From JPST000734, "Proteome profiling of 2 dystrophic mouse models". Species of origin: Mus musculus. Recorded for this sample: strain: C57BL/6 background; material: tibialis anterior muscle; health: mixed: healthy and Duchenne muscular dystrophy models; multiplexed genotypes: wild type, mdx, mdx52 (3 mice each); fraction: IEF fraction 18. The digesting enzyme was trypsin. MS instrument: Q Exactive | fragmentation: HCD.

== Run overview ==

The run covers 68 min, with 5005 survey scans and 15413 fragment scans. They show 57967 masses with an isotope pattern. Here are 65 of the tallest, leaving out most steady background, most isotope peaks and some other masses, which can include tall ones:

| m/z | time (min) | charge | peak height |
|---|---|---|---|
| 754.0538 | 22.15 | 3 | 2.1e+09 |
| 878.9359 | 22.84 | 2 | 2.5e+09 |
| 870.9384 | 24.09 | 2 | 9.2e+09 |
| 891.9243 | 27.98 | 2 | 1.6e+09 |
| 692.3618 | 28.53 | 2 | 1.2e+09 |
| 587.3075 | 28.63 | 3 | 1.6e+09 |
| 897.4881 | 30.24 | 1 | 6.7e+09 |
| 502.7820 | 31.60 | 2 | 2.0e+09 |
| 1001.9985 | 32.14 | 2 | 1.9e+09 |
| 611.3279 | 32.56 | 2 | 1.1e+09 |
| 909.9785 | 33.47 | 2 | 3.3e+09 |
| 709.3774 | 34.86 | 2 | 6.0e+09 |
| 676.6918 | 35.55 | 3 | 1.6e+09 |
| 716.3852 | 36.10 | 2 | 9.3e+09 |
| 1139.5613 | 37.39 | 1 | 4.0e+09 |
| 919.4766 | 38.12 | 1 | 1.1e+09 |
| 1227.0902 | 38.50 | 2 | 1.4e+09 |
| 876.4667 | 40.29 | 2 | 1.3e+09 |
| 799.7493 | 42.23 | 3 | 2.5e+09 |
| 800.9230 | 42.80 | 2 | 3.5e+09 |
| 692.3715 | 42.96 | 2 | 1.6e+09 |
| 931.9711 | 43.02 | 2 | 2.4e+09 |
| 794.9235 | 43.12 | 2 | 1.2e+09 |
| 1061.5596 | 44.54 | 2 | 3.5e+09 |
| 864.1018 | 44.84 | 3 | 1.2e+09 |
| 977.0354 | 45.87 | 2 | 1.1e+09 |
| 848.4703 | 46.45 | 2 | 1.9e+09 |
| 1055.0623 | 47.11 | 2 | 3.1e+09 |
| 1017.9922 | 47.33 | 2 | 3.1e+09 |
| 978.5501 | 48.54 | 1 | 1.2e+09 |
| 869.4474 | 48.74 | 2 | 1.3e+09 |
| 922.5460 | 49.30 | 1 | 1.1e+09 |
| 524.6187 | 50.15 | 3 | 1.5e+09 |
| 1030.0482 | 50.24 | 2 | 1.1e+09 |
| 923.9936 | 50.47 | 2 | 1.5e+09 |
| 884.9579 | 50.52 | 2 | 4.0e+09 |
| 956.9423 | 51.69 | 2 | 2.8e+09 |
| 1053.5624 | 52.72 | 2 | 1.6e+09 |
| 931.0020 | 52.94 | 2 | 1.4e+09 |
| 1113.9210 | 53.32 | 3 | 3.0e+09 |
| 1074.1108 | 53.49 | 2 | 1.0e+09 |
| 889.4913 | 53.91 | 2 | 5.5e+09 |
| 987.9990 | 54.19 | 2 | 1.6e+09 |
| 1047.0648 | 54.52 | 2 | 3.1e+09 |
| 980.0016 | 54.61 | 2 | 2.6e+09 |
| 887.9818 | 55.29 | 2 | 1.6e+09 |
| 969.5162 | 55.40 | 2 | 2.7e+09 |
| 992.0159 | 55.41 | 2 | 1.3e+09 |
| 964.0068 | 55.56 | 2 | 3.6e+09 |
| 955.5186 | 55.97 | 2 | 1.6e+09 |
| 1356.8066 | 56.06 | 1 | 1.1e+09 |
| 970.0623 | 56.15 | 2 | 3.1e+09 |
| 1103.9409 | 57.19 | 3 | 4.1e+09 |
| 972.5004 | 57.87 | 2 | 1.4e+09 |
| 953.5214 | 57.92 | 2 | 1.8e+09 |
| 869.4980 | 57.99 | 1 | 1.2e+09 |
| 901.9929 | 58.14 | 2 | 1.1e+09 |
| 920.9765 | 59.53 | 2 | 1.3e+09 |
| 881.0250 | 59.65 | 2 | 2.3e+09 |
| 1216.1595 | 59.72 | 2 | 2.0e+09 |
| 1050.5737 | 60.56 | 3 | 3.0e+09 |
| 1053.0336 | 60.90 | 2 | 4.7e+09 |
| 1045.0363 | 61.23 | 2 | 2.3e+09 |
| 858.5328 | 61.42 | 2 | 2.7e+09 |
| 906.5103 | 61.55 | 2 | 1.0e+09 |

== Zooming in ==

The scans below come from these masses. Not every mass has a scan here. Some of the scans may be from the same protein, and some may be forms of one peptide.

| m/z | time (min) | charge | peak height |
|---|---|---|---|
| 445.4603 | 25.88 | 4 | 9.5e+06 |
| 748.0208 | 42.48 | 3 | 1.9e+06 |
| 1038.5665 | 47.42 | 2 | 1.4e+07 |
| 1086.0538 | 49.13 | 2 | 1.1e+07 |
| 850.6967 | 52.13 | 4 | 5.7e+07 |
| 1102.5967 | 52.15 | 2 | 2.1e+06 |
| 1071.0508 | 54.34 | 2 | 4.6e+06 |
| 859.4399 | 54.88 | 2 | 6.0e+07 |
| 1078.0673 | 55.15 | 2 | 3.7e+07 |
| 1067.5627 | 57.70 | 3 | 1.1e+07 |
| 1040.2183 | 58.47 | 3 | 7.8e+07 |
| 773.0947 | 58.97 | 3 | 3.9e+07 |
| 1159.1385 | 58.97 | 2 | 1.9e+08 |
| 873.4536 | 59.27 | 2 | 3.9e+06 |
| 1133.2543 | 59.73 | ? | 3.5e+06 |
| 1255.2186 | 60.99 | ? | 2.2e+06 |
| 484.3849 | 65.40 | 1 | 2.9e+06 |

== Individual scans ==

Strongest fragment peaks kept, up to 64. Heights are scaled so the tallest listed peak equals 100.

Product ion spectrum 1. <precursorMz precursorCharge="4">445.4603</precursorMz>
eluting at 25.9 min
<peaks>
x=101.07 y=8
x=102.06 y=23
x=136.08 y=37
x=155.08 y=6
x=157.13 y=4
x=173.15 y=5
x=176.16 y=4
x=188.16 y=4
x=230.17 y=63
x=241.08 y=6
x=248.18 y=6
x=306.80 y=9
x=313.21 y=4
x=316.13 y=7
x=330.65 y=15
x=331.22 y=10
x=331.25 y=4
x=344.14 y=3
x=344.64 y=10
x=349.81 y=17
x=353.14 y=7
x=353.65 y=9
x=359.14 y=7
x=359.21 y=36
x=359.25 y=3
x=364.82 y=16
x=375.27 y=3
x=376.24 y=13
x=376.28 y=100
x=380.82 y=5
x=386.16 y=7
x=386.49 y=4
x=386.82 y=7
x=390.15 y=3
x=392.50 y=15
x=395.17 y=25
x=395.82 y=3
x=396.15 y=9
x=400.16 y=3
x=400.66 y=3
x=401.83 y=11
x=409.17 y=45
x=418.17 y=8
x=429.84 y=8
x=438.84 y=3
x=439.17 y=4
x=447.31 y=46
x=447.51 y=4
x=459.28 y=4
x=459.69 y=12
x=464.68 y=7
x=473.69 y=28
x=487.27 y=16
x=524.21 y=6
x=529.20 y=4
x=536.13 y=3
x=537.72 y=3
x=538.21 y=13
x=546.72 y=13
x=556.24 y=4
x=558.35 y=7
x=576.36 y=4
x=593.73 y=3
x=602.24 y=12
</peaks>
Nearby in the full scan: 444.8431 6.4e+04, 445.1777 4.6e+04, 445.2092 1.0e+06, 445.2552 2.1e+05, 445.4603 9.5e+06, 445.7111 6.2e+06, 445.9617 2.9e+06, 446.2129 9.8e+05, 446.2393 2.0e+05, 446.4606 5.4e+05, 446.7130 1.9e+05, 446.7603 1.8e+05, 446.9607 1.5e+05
Call: unassigned

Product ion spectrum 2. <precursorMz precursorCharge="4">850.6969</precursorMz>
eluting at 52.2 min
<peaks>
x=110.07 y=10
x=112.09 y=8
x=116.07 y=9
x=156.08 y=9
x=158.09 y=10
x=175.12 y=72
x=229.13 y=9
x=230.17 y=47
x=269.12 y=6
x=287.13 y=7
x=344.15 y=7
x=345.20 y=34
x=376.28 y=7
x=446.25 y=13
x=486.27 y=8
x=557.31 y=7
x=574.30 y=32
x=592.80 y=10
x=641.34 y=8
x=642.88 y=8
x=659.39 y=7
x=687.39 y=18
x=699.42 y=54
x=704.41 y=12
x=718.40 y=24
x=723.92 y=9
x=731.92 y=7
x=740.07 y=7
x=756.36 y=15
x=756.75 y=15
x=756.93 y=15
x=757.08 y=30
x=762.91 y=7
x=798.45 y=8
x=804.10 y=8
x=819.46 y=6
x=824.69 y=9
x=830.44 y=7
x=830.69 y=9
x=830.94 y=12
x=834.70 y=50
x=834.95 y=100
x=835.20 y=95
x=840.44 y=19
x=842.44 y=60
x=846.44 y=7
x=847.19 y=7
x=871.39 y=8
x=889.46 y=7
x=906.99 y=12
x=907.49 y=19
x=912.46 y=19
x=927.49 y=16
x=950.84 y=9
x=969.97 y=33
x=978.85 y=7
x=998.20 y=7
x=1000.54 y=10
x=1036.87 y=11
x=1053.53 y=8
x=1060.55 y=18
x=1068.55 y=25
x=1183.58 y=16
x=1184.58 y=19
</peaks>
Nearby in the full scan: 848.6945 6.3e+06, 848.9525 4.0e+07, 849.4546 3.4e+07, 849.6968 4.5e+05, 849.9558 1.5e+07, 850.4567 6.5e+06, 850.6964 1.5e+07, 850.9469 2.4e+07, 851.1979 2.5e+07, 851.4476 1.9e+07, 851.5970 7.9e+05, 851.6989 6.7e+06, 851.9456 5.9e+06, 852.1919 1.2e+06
Call: [+229.1629]-DTQLH[+15.9949]LDDALRGQDDLK[+229.1629]EQLAM[+15.9949]VER
Confidence: good, 90%
Other candidates: none
Fragment assignments: y_1+ 175.12 | y_12++ 846.44 | b_1+ 345.20 | b_2+ 446.25 | b_3+ 574.30 | b_4+ 687.39 | b_5+ 840.44 | b_7+ 1068.55 | b_8+ 1183.58 | b_14++ 912.46 | b_15++ 969.97 | b_19+++ 889.46 | b_21+++ 950.84 | y_1-NH3+ 158.09 | y_2-NH3+ 287.13 | y_4-CH4SO+ 486.27 | y_5-CH4SO+ 557.31 | y_7-CH4SO+ 798.45 | y_8-CH4SO+ 927.49 | a_4+ 659.39 | prec-CH4SO++++ 834.70 | internal LDD 344.15 | imm H 110.07 | imm R-NH3 112.09 | intact tag 230.17 | prec-CH4SO++++ iso1 834.95 | prec-CH4SO++++ iso2 835.20 | b_8+ iso1 1184.58

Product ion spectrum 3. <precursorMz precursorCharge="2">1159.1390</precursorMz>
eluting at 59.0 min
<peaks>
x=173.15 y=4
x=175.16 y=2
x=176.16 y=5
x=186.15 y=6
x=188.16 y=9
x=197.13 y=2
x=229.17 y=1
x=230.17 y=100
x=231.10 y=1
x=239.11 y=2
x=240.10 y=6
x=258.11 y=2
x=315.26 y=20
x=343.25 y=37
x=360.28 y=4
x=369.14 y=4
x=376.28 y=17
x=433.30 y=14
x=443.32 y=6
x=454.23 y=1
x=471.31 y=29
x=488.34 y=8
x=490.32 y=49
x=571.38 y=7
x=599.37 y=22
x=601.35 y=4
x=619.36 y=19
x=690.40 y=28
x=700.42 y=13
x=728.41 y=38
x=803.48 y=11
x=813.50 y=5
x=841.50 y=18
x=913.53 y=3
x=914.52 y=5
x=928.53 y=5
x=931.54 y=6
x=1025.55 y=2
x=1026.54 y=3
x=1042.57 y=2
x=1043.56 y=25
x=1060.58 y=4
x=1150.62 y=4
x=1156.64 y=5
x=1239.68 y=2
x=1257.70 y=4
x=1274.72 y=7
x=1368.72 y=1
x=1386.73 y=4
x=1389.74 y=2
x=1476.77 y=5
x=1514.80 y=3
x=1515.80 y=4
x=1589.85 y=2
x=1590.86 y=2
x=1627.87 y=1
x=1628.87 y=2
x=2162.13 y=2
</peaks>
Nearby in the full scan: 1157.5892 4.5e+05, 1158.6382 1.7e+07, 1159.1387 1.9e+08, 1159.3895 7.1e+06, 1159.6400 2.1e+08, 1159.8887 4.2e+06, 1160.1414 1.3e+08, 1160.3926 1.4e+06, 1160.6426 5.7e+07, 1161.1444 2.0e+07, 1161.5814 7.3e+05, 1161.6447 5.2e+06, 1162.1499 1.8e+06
Call: [+229.1629]-LQQEISDLTEQIAEGGK[+229.1629]
Confidence: firm, 99%
Other candidates: none
Fragment assignments: y_1+ 376.28 | y_2+ 433.30 | y_3+ 490.32 | y_4+ 619.36 | y_5+ 690.40 | y_6+ 803.48 | y_7+ 931.54 | y_8+ 1060.58 | y_10+ 1274.72 | y_11+ 1389.74 | y_12+ 1476.77 | y_13+ 1589.85 | b_1+ 343.25 | b_2+ 471.31 | b_3+ 599.37 | b_4+ 728.41 | b_5+ 841.50 | b_6+ 928.53 | b_7+ 1043.56 | b_8+ 1156.64 | b_9+ 1257.70 | b_10+ 1386.73 | b_11+ 1514.80 | b_12+ 1627.87 | y_4-H2O+ 601.35 | y_7-H2O+ 913.53 | y_7-NH3+ 914.52 | y_8-H2O+ 1042.57 | b_7-H2O+ 1025.55 | b_7-NH3+ 1026.54 | b_9-H2O+ 1239.68 | b_10-H2O+ 1368.72 | a_1+ 315.26 | a_2+ 443.32 | a_3+ 571.38 | a_4+ 700.42 | a_5+ 813.50 | prec-NH3++ 1150.62 | internal TE 231.10 | internal QE-H2O 240.10 | internal QE 258.11 | intact tag 230.17 | b_11+ iso1 1515.80 | y_13+ iso1 1590.86 | b_12+ iso1 1628.87

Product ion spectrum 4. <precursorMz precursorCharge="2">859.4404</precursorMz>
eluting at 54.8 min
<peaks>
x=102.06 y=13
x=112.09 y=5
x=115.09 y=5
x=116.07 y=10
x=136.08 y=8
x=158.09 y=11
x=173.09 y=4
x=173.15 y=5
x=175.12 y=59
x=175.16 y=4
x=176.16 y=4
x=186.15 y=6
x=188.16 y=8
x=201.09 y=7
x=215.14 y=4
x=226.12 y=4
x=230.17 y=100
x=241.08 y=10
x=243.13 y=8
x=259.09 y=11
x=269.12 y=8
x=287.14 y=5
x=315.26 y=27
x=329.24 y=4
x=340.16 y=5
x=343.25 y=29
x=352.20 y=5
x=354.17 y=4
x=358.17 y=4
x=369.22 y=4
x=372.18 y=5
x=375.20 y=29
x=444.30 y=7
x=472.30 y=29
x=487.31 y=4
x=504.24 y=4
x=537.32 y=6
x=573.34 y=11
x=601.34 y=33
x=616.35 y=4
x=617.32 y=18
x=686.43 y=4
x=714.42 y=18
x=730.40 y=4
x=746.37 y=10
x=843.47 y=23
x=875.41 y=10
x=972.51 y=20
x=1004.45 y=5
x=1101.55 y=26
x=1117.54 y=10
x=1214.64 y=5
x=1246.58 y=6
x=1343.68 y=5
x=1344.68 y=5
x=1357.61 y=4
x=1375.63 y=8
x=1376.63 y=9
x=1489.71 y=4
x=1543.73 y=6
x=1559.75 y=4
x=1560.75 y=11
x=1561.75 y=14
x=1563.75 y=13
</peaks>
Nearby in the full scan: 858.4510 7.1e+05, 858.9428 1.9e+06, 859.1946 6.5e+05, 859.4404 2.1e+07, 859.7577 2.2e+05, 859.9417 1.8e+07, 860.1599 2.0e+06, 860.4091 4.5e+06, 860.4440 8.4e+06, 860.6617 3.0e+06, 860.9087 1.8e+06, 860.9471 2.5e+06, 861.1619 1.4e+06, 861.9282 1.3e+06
Call: [+229.1629]-IEELEEEIEAER
Confidence: tentative, 50%
Other candidates: [+229.1629]-IEELEEELEAER - tentative, 50%
Mass alone cannot separate the I and L versions.
Fragment assignments for the leading candidate: y_1+ 175.12 | y_3+ 375.20 | y_4+ 504.24 | y_5+ 617.32 | y_6+ 746.37 | y_7+ 875.41 | y_8+ 1004.45 | y_9+ 1117.54 | y_10+ 1246.58 | y_11+ 1375.63 | b_1+ 343.25 | b_2+ 472.30 | b_3+ 601.34 | b_4+ 714.42 | b_5+ 843.47 | b_6+ 972.51 | b_7+ 1101.55 | b_8+ 1214.64 | b_9+ 1343.68 | y_1-NH3+ 158.09 | y_2-NH3+ 287.14 | y_3-NH3+ 358.17 | y_11-H2O+ 1357.61 | a_1+ 315.26 | a_2+ 444.30 | a_3+ 573.34 | a_4+ 686.43 | internal EA-CO 173.09 | internal EA 201.09 | internal EL-CO 215.14 | internal EE-H2O 241.08 | internal EL 243.13 | internal EE 259.09 | internal EEL-H2O 354.17 | internal EEL 372.18 | imm E 102.06 | imm R-NH3 112.09 | intact tag 230.17 | b_9+ iso1 1344.68 | y_11+ iso1 1376.63

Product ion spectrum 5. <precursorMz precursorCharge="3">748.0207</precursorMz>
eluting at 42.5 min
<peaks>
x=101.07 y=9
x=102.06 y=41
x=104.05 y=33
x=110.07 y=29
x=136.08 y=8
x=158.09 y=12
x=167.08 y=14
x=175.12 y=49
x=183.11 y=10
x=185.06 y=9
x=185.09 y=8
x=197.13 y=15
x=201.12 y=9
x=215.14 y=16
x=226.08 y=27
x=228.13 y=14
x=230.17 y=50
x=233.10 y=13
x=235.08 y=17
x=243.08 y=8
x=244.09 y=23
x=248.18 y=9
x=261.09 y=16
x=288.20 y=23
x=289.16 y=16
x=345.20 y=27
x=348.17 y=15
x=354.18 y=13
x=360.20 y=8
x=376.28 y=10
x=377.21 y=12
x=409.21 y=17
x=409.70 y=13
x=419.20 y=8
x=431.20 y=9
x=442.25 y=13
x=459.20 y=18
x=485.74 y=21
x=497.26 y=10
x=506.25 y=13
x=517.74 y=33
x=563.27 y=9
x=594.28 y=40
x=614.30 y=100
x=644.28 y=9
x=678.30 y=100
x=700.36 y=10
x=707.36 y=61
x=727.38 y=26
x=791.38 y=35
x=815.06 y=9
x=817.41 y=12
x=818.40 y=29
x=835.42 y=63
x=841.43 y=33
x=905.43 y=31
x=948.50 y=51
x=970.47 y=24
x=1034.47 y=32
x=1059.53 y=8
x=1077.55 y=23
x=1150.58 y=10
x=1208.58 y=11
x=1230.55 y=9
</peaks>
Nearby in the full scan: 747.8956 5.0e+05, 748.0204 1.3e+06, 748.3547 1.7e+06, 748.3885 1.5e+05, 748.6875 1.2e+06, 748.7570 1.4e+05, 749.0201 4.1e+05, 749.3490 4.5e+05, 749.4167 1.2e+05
Call: [+229.1629]-M[+15.9949]EGDLNEMEIQLN[-17.0265]HANR
Confidence: fair, 75%
Other candidates: none
Fragment assignments: y_1+ 175.12 | y_2+ 289.16 | y_3+ 360.20 | y_4+ 497.26 | y_5+ 594.28 | y_6+ 707.36 | y_6++ 354.18 | y_7+ 835.42 | y_8+ 948.50 | y_9+ 1077.55 | y_10+ 1208.58 | b_1+ 377.21 | b_2+ 506.25 | b_3+ 563.27 | b_4+ 678.30 | b_5+ 791.38 | b_6+ 905.43 | b_7+ 1034.47 | y_1-NH3+ 158.09 | y_7-NH3+ 818.40 | y_7-NH3++ 409.70 | y_9-H2O+ 1059.53 | b_2-CH4SO+ 442.25 | b_4-CH4SO+ 614.30 | b_5-CH4SO+ 727.38 | b_6-CH4SO+ 841.43 | b_7-CH4SO+ 970.47 | b_9-CH4SO+ 1230.55 | internal NE-H2O 226.08 | internal LN 228.13 | internal EM-CO 233.10 | internal N[-17.0265]H 235.08 | internal EM-H2O 243.08 | internal NE 244.09 | internal EM 261.09 | internal LN[-17.0265]H 348.17 | internal LN[-17.0265]HA 419.20 | imm Q 101.07 | imm E 102.06 | imm M 104.05 | imm H 110.07 | intact tag 230.17

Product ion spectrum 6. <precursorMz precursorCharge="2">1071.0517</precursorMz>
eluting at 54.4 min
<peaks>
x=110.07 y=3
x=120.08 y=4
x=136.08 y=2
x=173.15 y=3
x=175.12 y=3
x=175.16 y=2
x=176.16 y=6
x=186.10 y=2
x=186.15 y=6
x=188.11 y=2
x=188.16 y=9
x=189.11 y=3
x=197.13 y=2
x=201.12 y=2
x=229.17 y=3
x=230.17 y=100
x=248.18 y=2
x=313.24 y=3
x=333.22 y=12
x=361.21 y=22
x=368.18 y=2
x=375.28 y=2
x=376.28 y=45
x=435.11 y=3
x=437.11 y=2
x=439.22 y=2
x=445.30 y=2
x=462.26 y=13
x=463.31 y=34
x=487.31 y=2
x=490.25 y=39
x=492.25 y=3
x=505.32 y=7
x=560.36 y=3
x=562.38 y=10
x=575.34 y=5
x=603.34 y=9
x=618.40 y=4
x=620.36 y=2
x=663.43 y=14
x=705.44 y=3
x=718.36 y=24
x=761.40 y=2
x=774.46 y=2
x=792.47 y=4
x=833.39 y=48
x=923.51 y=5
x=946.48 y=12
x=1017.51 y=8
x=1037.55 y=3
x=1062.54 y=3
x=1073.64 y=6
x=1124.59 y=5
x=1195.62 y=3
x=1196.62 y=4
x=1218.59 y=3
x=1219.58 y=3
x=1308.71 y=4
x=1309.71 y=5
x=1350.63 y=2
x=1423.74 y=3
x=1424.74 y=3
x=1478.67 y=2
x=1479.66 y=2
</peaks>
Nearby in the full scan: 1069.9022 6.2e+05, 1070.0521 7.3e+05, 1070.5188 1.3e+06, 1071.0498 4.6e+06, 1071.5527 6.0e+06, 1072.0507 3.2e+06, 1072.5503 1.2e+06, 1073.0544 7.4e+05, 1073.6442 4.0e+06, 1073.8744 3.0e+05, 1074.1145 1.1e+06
Call: [+229.1629]-MEIDDLASNMETVSK[+229.1629]
Confidence: firm, 99%
Other candidates: none
Fragment assignments: y_1+ 376.28 | y_2+ 463.31 | y_3+ 562.38 | y_4+ 663.43 | y_5+ 792.47 | y_6+ 923.51 | y_7+ 1037.55 | y_8+ 1124.59 | y_9+ 1195.62 | y_10+ 1308.71 | y_11+ 1423.74 | b_1+ 361.21 | b_2+ 490.25 | b_3+ 603.34 | b_4+ 718.36 | b_5+ 833.39 | b_6+ 946.48 | b_7+ 1017.51 | b_9+ 1218.59 | b_11+ 1478.67 | y_2-H2O+ 445.30 | y_5-H2O+ 774.46 | a_1+ 333.22 | a_2+ 462.26 | a_3+ 575.34 | prec-NH3++ 1062.54 | internal TV 201.12 | intact tag 230.17 | y_9+ iso1 1196.62 | b_9+ iso1 1219.58 | y_10+ iso1 1309.71 | y_11+ iso1 1424.74 | b_11+ iso1 1479.66

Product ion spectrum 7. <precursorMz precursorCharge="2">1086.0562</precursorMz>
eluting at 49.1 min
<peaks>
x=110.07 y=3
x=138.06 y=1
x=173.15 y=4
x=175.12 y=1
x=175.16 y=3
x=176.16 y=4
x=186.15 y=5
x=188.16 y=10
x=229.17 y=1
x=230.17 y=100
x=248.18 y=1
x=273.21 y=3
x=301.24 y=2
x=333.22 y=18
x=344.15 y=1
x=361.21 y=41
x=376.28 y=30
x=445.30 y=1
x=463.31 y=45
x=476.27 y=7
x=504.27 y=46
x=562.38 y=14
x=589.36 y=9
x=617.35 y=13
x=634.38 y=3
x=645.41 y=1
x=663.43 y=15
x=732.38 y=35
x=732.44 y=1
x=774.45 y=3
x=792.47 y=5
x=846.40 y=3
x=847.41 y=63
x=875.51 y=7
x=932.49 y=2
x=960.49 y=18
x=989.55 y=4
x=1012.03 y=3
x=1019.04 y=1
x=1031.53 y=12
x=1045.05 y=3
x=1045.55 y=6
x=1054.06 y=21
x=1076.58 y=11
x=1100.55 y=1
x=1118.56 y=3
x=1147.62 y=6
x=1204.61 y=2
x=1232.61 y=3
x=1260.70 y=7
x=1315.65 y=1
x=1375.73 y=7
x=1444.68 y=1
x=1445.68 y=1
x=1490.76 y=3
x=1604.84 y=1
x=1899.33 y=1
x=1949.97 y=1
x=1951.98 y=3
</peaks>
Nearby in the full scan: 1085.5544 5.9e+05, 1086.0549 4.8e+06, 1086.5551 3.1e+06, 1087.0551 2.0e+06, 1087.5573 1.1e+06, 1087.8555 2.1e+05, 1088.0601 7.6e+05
Relative to scan 6, this peptide measures about 30.01 Da heavier. Recurring here: that scan's b_1+, y_1+, y_2+, y_3+, y_4+ and y_5+.
Call: [+229.1629]-ME[+14.0157]IDDLASNM[+15.9949]ETVSK[+229.1629]
Confidence: good, 90%
Other candidates: none
Fragment assignments: y_1+ 376.28 | y_2+ 463.31 | y_3+ 562.38 | y_4+ 663.43 | y_5+ 792.47 | b_1+ 361.21 | b_2+ 504.27 | b_3+ 617.35 | b_4+ 732.38 | b_5+ 847.41 | b_6+ 960.49 | b_7+ 1031.53 | b_8+ 1118.56 | b_9+ 1232.61 | y_2-H2O+ 445.30 | y_4-H2O+ 645.41 | y_5-H2O+ 774.45 | y_6-CH4SO+ 875.51 | y_7-CH4SO+ 989.55 | y_8-CH4SO+ 1076.58 | y_9-CH4SO+ 1147.62 | y_10-CH4SO+ 1260.70 | y_11-CH4SO+ 1375.73 | y_12-CH4SO+ 1490.76 | b_8-H2O+ 1100.55 | b_10-CH4SO+ 1315.65 | b_11-CH4SO+ 1444.68 | a_1+ 333.22 | a_2+ 476.27 | a_3+ 589.36 | a_6+ 932.49 | a_9+ 1204.61 | prec-CH4SO++ 1054.06 | internal IDD 344.15 | intact tag 230.17 | b_11-CH4SO+ iso1 1445.68

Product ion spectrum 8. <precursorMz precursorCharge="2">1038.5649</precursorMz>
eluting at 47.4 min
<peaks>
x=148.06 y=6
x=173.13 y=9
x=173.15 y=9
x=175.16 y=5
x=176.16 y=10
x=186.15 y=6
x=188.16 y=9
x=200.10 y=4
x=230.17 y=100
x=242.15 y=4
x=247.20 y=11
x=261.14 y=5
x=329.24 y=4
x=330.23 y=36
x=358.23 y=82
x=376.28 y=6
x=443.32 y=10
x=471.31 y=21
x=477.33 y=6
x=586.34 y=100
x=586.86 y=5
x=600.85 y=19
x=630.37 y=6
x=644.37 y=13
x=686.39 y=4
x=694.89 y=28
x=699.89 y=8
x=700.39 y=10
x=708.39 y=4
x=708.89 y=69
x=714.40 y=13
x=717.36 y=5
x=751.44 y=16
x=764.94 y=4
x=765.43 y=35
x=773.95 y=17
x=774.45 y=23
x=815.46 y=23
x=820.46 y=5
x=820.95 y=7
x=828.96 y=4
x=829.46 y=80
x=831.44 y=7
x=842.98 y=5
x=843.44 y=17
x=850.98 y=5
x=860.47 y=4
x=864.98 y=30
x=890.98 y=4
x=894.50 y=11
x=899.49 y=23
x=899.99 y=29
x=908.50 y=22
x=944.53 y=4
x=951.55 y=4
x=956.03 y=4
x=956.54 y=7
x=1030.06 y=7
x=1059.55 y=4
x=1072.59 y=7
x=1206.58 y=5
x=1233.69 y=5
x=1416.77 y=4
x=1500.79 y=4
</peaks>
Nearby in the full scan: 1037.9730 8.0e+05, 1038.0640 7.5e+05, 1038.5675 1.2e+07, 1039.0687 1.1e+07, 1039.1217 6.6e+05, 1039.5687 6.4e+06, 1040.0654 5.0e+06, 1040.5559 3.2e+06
Call: [+229.1629]-QIDQEK[+229.1629]SELQASLE
Confidence: firm, 99%
Other candidates: none
Fragment assignments: y_1+ 148.06 | y_2+ 261.14 | y_9+ 1233.69 | b_1+ 358.23 | b_2+ 471.31 | b_3+ 586.34 | b_4+ 714.40 | b_5+ 843.44 | b_7++ 644.37 | b_8+ 1416.77 | b_8++ 708.89 | b_9++ 765.43 | b_10++ 829.46 | b_11++ 864.98 | b_12++ 908.50 | b_8-H2O++ 699.89 | b_10-H2O++ 820.46 | b_10-NH3++ 820.95 | b_12-H2O++ 899.49 | b_12-NH3++ 899.99 | b_13-H2O++ 956.03 | a_1+ 330.23 | a_2+ 443.32 | prec-NH3++ 1030.06 | internal QA 200.10 | internal LQ 242.15 | intact tag 230.17 | b_8-H2O++ iso1 700.39 | b_13-H2O++ iso1 956.54

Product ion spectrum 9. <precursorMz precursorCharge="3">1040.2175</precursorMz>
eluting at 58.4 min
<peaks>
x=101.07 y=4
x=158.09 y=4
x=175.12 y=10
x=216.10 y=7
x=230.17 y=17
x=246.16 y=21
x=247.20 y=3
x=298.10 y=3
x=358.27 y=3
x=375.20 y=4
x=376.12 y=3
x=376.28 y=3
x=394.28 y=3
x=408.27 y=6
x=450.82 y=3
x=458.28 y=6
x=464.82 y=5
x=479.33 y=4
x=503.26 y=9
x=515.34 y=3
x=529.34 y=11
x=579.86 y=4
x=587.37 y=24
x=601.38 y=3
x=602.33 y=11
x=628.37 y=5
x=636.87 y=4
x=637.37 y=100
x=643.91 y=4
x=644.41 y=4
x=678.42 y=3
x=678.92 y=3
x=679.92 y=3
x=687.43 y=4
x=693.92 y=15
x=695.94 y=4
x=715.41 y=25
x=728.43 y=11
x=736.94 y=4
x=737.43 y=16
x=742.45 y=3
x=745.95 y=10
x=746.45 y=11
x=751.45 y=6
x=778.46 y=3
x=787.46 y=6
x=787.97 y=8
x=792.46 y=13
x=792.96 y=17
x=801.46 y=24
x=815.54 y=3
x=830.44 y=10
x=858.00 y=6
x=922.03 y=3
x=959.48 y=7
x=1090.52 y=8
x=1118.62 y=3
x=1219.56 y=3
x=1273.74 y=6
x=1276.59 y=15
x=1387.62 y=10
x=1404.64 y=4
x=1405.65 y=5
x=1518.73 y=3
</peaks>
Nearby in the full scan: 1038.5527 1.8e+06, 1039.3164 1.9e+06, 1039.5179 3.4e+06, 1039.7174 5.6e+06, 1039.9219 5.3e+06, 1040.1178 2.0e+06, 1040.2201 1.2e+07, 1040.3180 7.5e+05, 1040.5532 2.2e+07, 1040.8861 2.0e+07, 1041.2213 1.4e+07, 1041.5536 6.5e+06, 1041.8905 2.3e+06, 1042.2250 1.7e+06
Call: [+229.1629]-K[+100.0160]K[+229.1629]LETDISQIQGEMEDIVQEAR
Confidence: good, 85%
Other candidates: none
Fragment assignments: y_1+ 175.12 | y_2+ 246.16 | y_3+ 375.20 | y_4+ 503.26 | y_5+ 602.33 | y_6+ 715.41 | y_7+ 830.44 | y_8+ 959.48 | y_9+ 1090.52 | y_10+ 1219.56 | y_11+ 1276.59 | y_12+ 1404.64 | b_1+ 458.28 | b_2+ 815.54 | b_2++ 408.27 | b_3++ 464.82 | b_4++ 529.34 | b_5++ 579.86 | b_6+ 1273.74 | b_6++ 637.37 | b_7++ 693.92 | b_8++ 737.43 | b_9++ 801.46 | b_10++ 858.00 | b_11++ 922.03 | y_1-NH3+ 158.09 | y_12-NH3+ 1387.62 | b_6-H2O++ 628.37 | b_8-H2O++ 728.43 | b_9-H2O++ 792.46 | internal SQ 216.10 | internal MED 376.12 | imm Q 101.07 | intact tag 230.17 | b_9-H2O++ iso1 792.96 | y_12+ iso1 1405.65

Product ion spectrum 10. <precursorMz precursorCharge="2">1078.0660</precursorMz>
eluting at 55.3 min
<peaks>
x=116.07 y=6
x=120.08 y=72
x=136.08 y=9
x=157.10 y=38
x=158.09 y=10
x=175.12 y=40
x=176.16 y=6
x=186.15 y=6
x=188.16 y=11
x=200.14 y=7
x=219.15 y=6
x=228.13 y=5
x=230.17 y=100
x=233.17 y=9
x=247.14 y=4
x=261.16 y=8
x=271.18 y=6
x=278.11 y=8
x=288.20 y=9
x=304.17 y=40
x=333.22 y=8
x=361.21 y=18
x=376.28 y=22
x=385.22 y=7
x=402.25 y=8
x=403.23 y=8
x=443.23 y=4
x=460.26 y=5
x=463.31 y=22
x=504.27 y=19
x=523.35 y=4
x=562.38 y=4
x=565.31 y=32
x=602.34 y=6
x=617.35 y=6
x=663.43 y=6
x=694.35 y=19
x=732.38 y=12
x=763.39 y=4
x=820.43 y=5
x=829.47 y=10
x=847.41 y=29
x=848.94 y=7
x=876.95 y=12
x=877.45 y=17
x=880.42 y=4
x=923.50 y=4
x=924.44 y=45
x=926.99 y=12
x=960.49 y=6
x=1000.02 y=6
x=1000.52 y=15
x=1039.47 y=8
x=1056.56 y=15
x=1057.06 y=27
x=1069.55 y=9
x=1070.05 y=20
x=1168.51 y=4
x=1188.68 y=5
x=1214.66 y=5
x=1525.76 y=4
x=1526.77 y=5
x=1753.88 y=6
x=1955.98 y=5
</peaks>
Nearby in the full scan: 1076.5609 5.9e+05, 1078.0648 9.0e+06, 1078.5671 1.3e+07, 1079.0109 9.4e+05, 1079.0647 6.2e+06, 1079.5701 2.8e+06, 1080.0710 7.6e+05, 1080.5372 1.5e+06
Relative to scan 6, this peptide measures about 14.03 Da heavier. Recurring here: that scan's b_1+, y_1+, y_2+, y_3+, y_4+ and y_6+. Moved by the same mass: scan 6's b_3+ to 617.35, b_4+ to 732.38, b_5+ to 847.41, b_6+ to 960.49.
Call: [+229.1629]-ME[+14.0157]IDDLASNMETVSK[+229.1629]
Confidence: good, 90%
Other candidates: none
Fragment assignments: y_1+ 376.28 | y_2+ 463.31 | y_3+ 562.38 | y_4+ 663.43 | y_6+ 923.50 | b_1+ 361.21 | b_2+ 504.27 | b_3+ 617.35 | b_4+ 732.38 | b_5+ 847.41 | b_6+ 960.49 | a_1+ 333.22 | intact tag 230.17

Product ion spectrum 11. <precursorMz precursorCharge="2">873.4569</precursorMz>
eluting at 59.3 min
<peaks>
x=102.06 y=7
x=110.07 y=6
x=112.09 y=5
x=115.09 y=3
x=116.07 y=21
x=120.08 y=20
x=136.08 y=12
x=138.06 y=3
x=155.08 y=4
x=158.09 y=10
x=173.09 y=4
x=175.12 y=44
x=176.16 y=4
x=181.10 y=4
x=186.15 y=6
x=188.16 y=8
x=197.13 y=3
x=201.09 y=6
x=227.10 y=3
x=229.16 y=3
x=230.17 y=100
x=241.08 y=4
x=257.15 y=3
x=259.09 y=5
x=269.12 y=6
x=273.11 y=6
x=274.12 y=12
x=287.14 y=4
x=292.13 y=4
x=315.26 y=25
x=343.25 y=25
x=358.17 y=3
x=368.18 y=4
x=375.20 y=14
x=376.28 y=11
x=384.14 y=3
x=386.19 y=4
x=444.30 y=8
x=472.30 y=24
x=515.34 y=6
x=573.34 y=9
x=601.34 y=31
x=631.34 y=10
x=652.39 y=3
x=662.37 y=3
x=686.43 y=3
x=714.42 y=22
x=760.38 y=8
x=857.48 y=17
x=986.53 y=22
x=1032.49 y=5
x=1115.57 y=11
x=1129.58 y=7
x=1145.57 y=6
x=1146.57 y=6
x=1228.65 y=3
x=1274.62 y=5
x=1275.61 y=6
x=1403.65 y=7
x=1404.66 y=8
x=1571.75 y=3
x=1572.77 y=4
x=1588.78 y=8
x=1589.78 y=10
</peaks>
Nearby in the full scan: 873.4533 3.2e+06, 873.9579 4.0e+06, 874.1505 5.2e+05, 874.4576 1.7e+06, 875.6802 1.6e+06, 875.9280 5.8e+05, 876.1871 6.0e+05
Call: [+229.1629]-IEELE[+14.0157]EEIE[+14.0157]AER
Confidence: tentative, 45%
Other candidates: [+229.1629]-IEELE[+14.0157]EELE[+14.0157]AER - tentative, 45%
Mass alone cannot separate the I and L versions.
Fragment assignments for the leading candidate: y_1+ 175.12 | y_3+ 375.20 | y_5+ 631.34 | y_6+ 760.38 | y_8+ 1032.49 | y_9+ 1145.57 | y_10+ 1274.62 | y_11+ 1403.65 | b_1+ 343.25 | b_2+ 472.30 | b_3+ 601.34 | b_4+ 714.42 | b_5+ 857.48 | b_6+ 986.53 | b_7+ 1115.57 | b_8+ 1228.65 | y_1-NH3+ 158.09 | y_2-NH3+ 287.14 | y_3-NH3+ 358.17 | a_1+ 315.26 | a_2+ 444.30 | a_3+ 573.34 | a_4+ 686.43 | internal AE-CO 173.09 | internal AE 201.09 | internal LE[+14.0157]-CO 229.16 | internal EE-H2O 241.08 | internal LE[+14.0157] 257.15 | internal EE 259.09 | internal E[+14.0157]E 273.11 | internal ELE[+14.0157]-H2O 368.18 | internal ELE[+14.0157] 386.19 | imm E 102.06 | imm R-NH3 112.09 | intact tag 230.17 | y_9+ iso1 1146.57 | y_10+ iso1 1275.61 | y_11+ iso1 1404.66

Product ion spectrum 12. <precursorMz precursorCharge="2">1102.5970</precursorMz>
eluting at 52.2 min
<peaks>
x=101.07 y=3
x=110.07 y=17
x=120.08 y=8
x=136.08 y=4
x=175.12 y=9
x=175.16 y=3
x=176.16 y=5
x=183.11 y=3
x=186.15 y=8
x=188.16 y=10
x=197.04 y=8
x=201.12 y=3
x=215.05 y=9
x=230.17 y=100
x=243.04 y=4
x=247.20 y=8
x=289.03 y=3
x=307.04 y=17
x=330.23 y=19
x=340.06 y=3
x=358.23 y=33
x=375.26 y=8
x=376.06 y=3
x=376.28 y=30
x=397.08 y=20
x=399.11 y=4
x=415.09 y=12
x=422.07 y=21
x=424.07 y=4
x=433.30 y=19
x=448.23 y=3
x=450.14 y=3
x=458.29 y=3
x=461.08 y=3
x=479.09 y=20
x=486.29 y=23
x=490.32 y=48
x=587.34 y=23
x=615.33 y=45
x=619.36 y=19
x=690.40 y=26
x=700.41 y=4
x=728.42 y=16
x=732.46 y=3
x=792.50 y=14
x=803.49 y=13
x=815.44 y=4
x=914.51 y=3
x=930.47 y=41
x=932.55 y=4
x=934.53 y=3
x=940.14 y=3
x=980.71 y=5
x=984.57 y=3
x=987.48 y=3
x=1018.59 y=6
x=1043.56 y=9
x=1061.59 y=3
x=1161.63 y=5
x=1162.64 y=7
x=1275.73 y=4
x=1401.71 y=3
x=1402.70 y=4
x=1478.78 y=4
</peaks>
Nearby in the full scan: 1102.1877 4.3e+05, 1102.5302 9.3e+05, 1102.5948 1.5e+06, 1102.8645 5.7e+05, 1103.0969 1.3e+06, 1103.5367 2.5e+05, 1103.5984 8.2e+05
Compared with scan 3, the neutral mass is about 113.08 Da lighter. The peaks in common include that scan's y_1+, y_2+, y_3+, y_4+, y_5+ and y_6+. Shifted by that mass: scan 3's b_2+ to 358.23 (b_1+ here), b_3+ to 486.29 (b_2+ here), b_4+ to 615.33 (b_3+ here), b_5+ to 728.42 (b_4+ here), b_6+ to 815.44 (b_5+ here).
Call: [+229.1629]-QQEISDLTEQIAEGGK[+229.1629]
Confidence: firm, 99%
Other candidates: none
Fragment assignments: y_1+ 376.28 | y_2+ 433.30 | y_3+ 490.32 | y_4+ 619.36 | y_5+ 690.40 | y_6+ 803.49 | y_9+ 1161.63 | b_1+ 358.23 | b_2+ 486.29 | b_3+ 615.33 | b_4+ 728.42 | b_5+ 815.44 | b_6+ 930.47 | b_7+ 1043.56 | b_10+ 1401.71 | y_7-NH3+ 914.51 | a_1+ 330.23 | a_2+ 458.29 | a_3+ 587.34 | internal IS-H2O 183.11 | internal IS 201.12 | imm Q 101.07 | intact tag 230.17

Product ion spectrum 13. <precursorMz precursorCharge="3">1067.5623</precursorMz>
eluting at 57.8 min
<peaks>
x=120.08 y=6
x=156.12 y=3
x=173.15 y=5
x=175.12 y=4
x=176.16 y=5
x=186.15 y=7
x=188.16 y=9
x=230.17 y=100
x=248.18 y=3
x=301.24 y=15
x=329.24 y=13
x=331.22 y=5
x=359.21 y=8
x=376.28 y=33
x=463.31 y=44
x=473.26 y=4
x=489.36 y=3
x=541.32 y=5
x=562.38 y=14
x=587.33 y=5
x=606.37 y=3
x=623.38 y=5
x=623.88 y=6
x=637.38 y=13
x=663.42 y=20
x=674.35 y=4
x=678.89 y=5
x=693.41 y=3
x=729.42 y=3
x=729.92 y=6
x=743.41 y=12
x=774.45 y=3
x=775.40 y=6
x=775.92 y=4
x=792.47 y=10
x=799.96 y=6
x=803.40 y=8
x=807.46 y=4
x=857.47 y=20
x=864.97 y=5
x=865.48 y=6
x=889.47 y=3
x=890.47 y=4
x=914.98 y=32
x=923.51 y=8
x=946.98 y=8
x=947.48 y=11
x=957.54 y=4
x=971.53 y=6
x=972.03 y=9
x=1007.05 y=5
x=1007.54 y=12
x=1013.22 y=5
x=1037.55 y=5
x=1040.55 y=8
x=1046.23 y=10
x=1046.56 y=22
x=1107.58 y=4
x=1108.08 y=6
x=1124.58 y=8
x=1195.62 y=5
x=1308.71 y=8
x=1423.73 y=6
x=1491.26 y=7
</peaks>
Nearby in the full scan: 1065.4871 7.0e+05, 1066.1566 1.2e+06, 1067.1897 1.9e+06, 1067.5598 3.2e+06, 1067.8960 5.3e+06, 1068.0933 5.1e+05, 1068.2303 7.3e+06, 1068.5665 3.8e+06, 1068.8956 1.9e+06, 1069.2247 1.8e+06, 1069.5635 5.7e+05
Against scan 7, this peptide measures about 1029.57 Da heavier. The peaks in common include that scan's y_1+, y_2+, y_3+, y_4+ and y_5+.
Call: [+229.1629]-EK[+100.0160]SELK[+229.1629]M[+15.9949]EIDDLASNMETVSK[+229.1629]
Confidence: good, 90%
Other candidates: none
Fragment assignments: y_1+ 376.28 | y_2+ 463.31 | y_3+ 562.38 | y_4+ 663.42 | y_5+ 792.47 | y_6+ 923.51 | y_7+ 1037.55 | y_8+ 1124.58 | y_9+ 1195.62 | y_10+ 1308.71 | y_11+ 1423.73 | b_1+ 359.21 | b_2+ 587.33 | b_3+ 674.35 | b_4+ 803.40 | b_6++ 637.38 | b_10++ 889.47 | b_11++ 946.98 | y_5-H2O+ 774.45 | a_1+ 331.22 | a_4+ 775.40 | prec-CH4SO+++ 1046.23 | intact tag 230.17 | b_11++ iso1 947.48 | prec-CH4SO+++ iso1 1046.56

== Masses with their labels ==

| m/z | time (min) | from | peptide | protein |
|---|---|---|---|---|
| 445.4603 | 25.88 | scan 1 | no label | - |
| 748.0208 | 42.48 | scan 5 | [+229.1629]-M[+15.9949]EGDLNEMEIQLN[-17.0265]HANR (uncertain) | Myh4 (or a close relative), if the peptide is right |
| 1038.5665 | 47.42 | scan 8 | [+229.1629]-QIDQEK[+229.1629]SELQASLE | Myh4 |
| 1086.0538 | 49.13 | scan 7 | [+229.1629]-ME[+14.0157]IDDLASNM[+15.9949]ETVSK[+229.1629] | Myh4 |
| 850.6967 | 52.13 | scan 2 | [+229.1629]-DTQLH[+15.9949]LDDALRGQDDLK[+229.1629]EQLAM[+15.9949]VER | Myh4 |
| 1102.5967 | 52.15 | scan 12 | [+229.1629]-QQEISDLTEQIAEGGK[+229.1629] | Myh4 (or a close relative) |
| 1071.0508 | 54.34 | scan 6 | [+229.1629]-MEIDDLASNMETVSK[+229.1629] | Myh4 |
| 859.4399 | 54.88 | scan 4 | [+229.1629]-IEELEEEIEAER (I or L uncertain) | Myh4 (or a close relative) |
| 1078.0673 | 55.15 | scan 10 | [+229.1629]-ME[+14.0157]IDDLASNMETVSK[+229.1629] | Myh4 |
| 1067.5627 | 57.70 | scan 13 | [+229.1629]-EK[+100.0160]SELK[+229.1629]M[+15.9949]EIDDLASNMETVSK[+229.1629] | Myh4 |
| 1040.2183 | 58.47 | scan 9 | [+229.1629]-K[+100.0160]K[+229.1629]LETDISQIQGEMEDIVQEAR | Myh4 (or a close relative) |
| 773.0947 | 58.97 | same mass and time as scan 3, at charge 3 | [+229.1629]-LQQEISDLTEQIAEGGK[+229.1629] | Myh4 (or a close relative) |
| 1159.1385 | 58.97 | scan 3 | [+229.1629]-LQQEISDLTEQIAEGGK[+229.1629] | Myh4 (or a close relative) |
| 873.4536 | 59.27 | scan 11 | [+229.1629]-IEELE[+14.0157]EEIE[+14.0157]AER (I or L uncertain) | Myh4 (or a close relative) |
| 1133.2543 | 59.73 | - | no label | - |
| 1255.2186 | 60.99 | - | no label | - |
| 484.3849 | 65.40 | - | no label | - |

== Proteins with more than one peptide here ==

- Scans 2, 3, 4, 6, 7, 8, 9, 10, 11, 12 and 13: 8 peptides of Myosin-4 (Myh4, Q5SX39). These scans cover residues 1119-1130, 1224-1244, 1509-1525, 1536-1549, 1656-1680 and 1732-1753 of its 1939 residues. 4 of the peptides could also come from a close relative. Scan 5 may belong here too.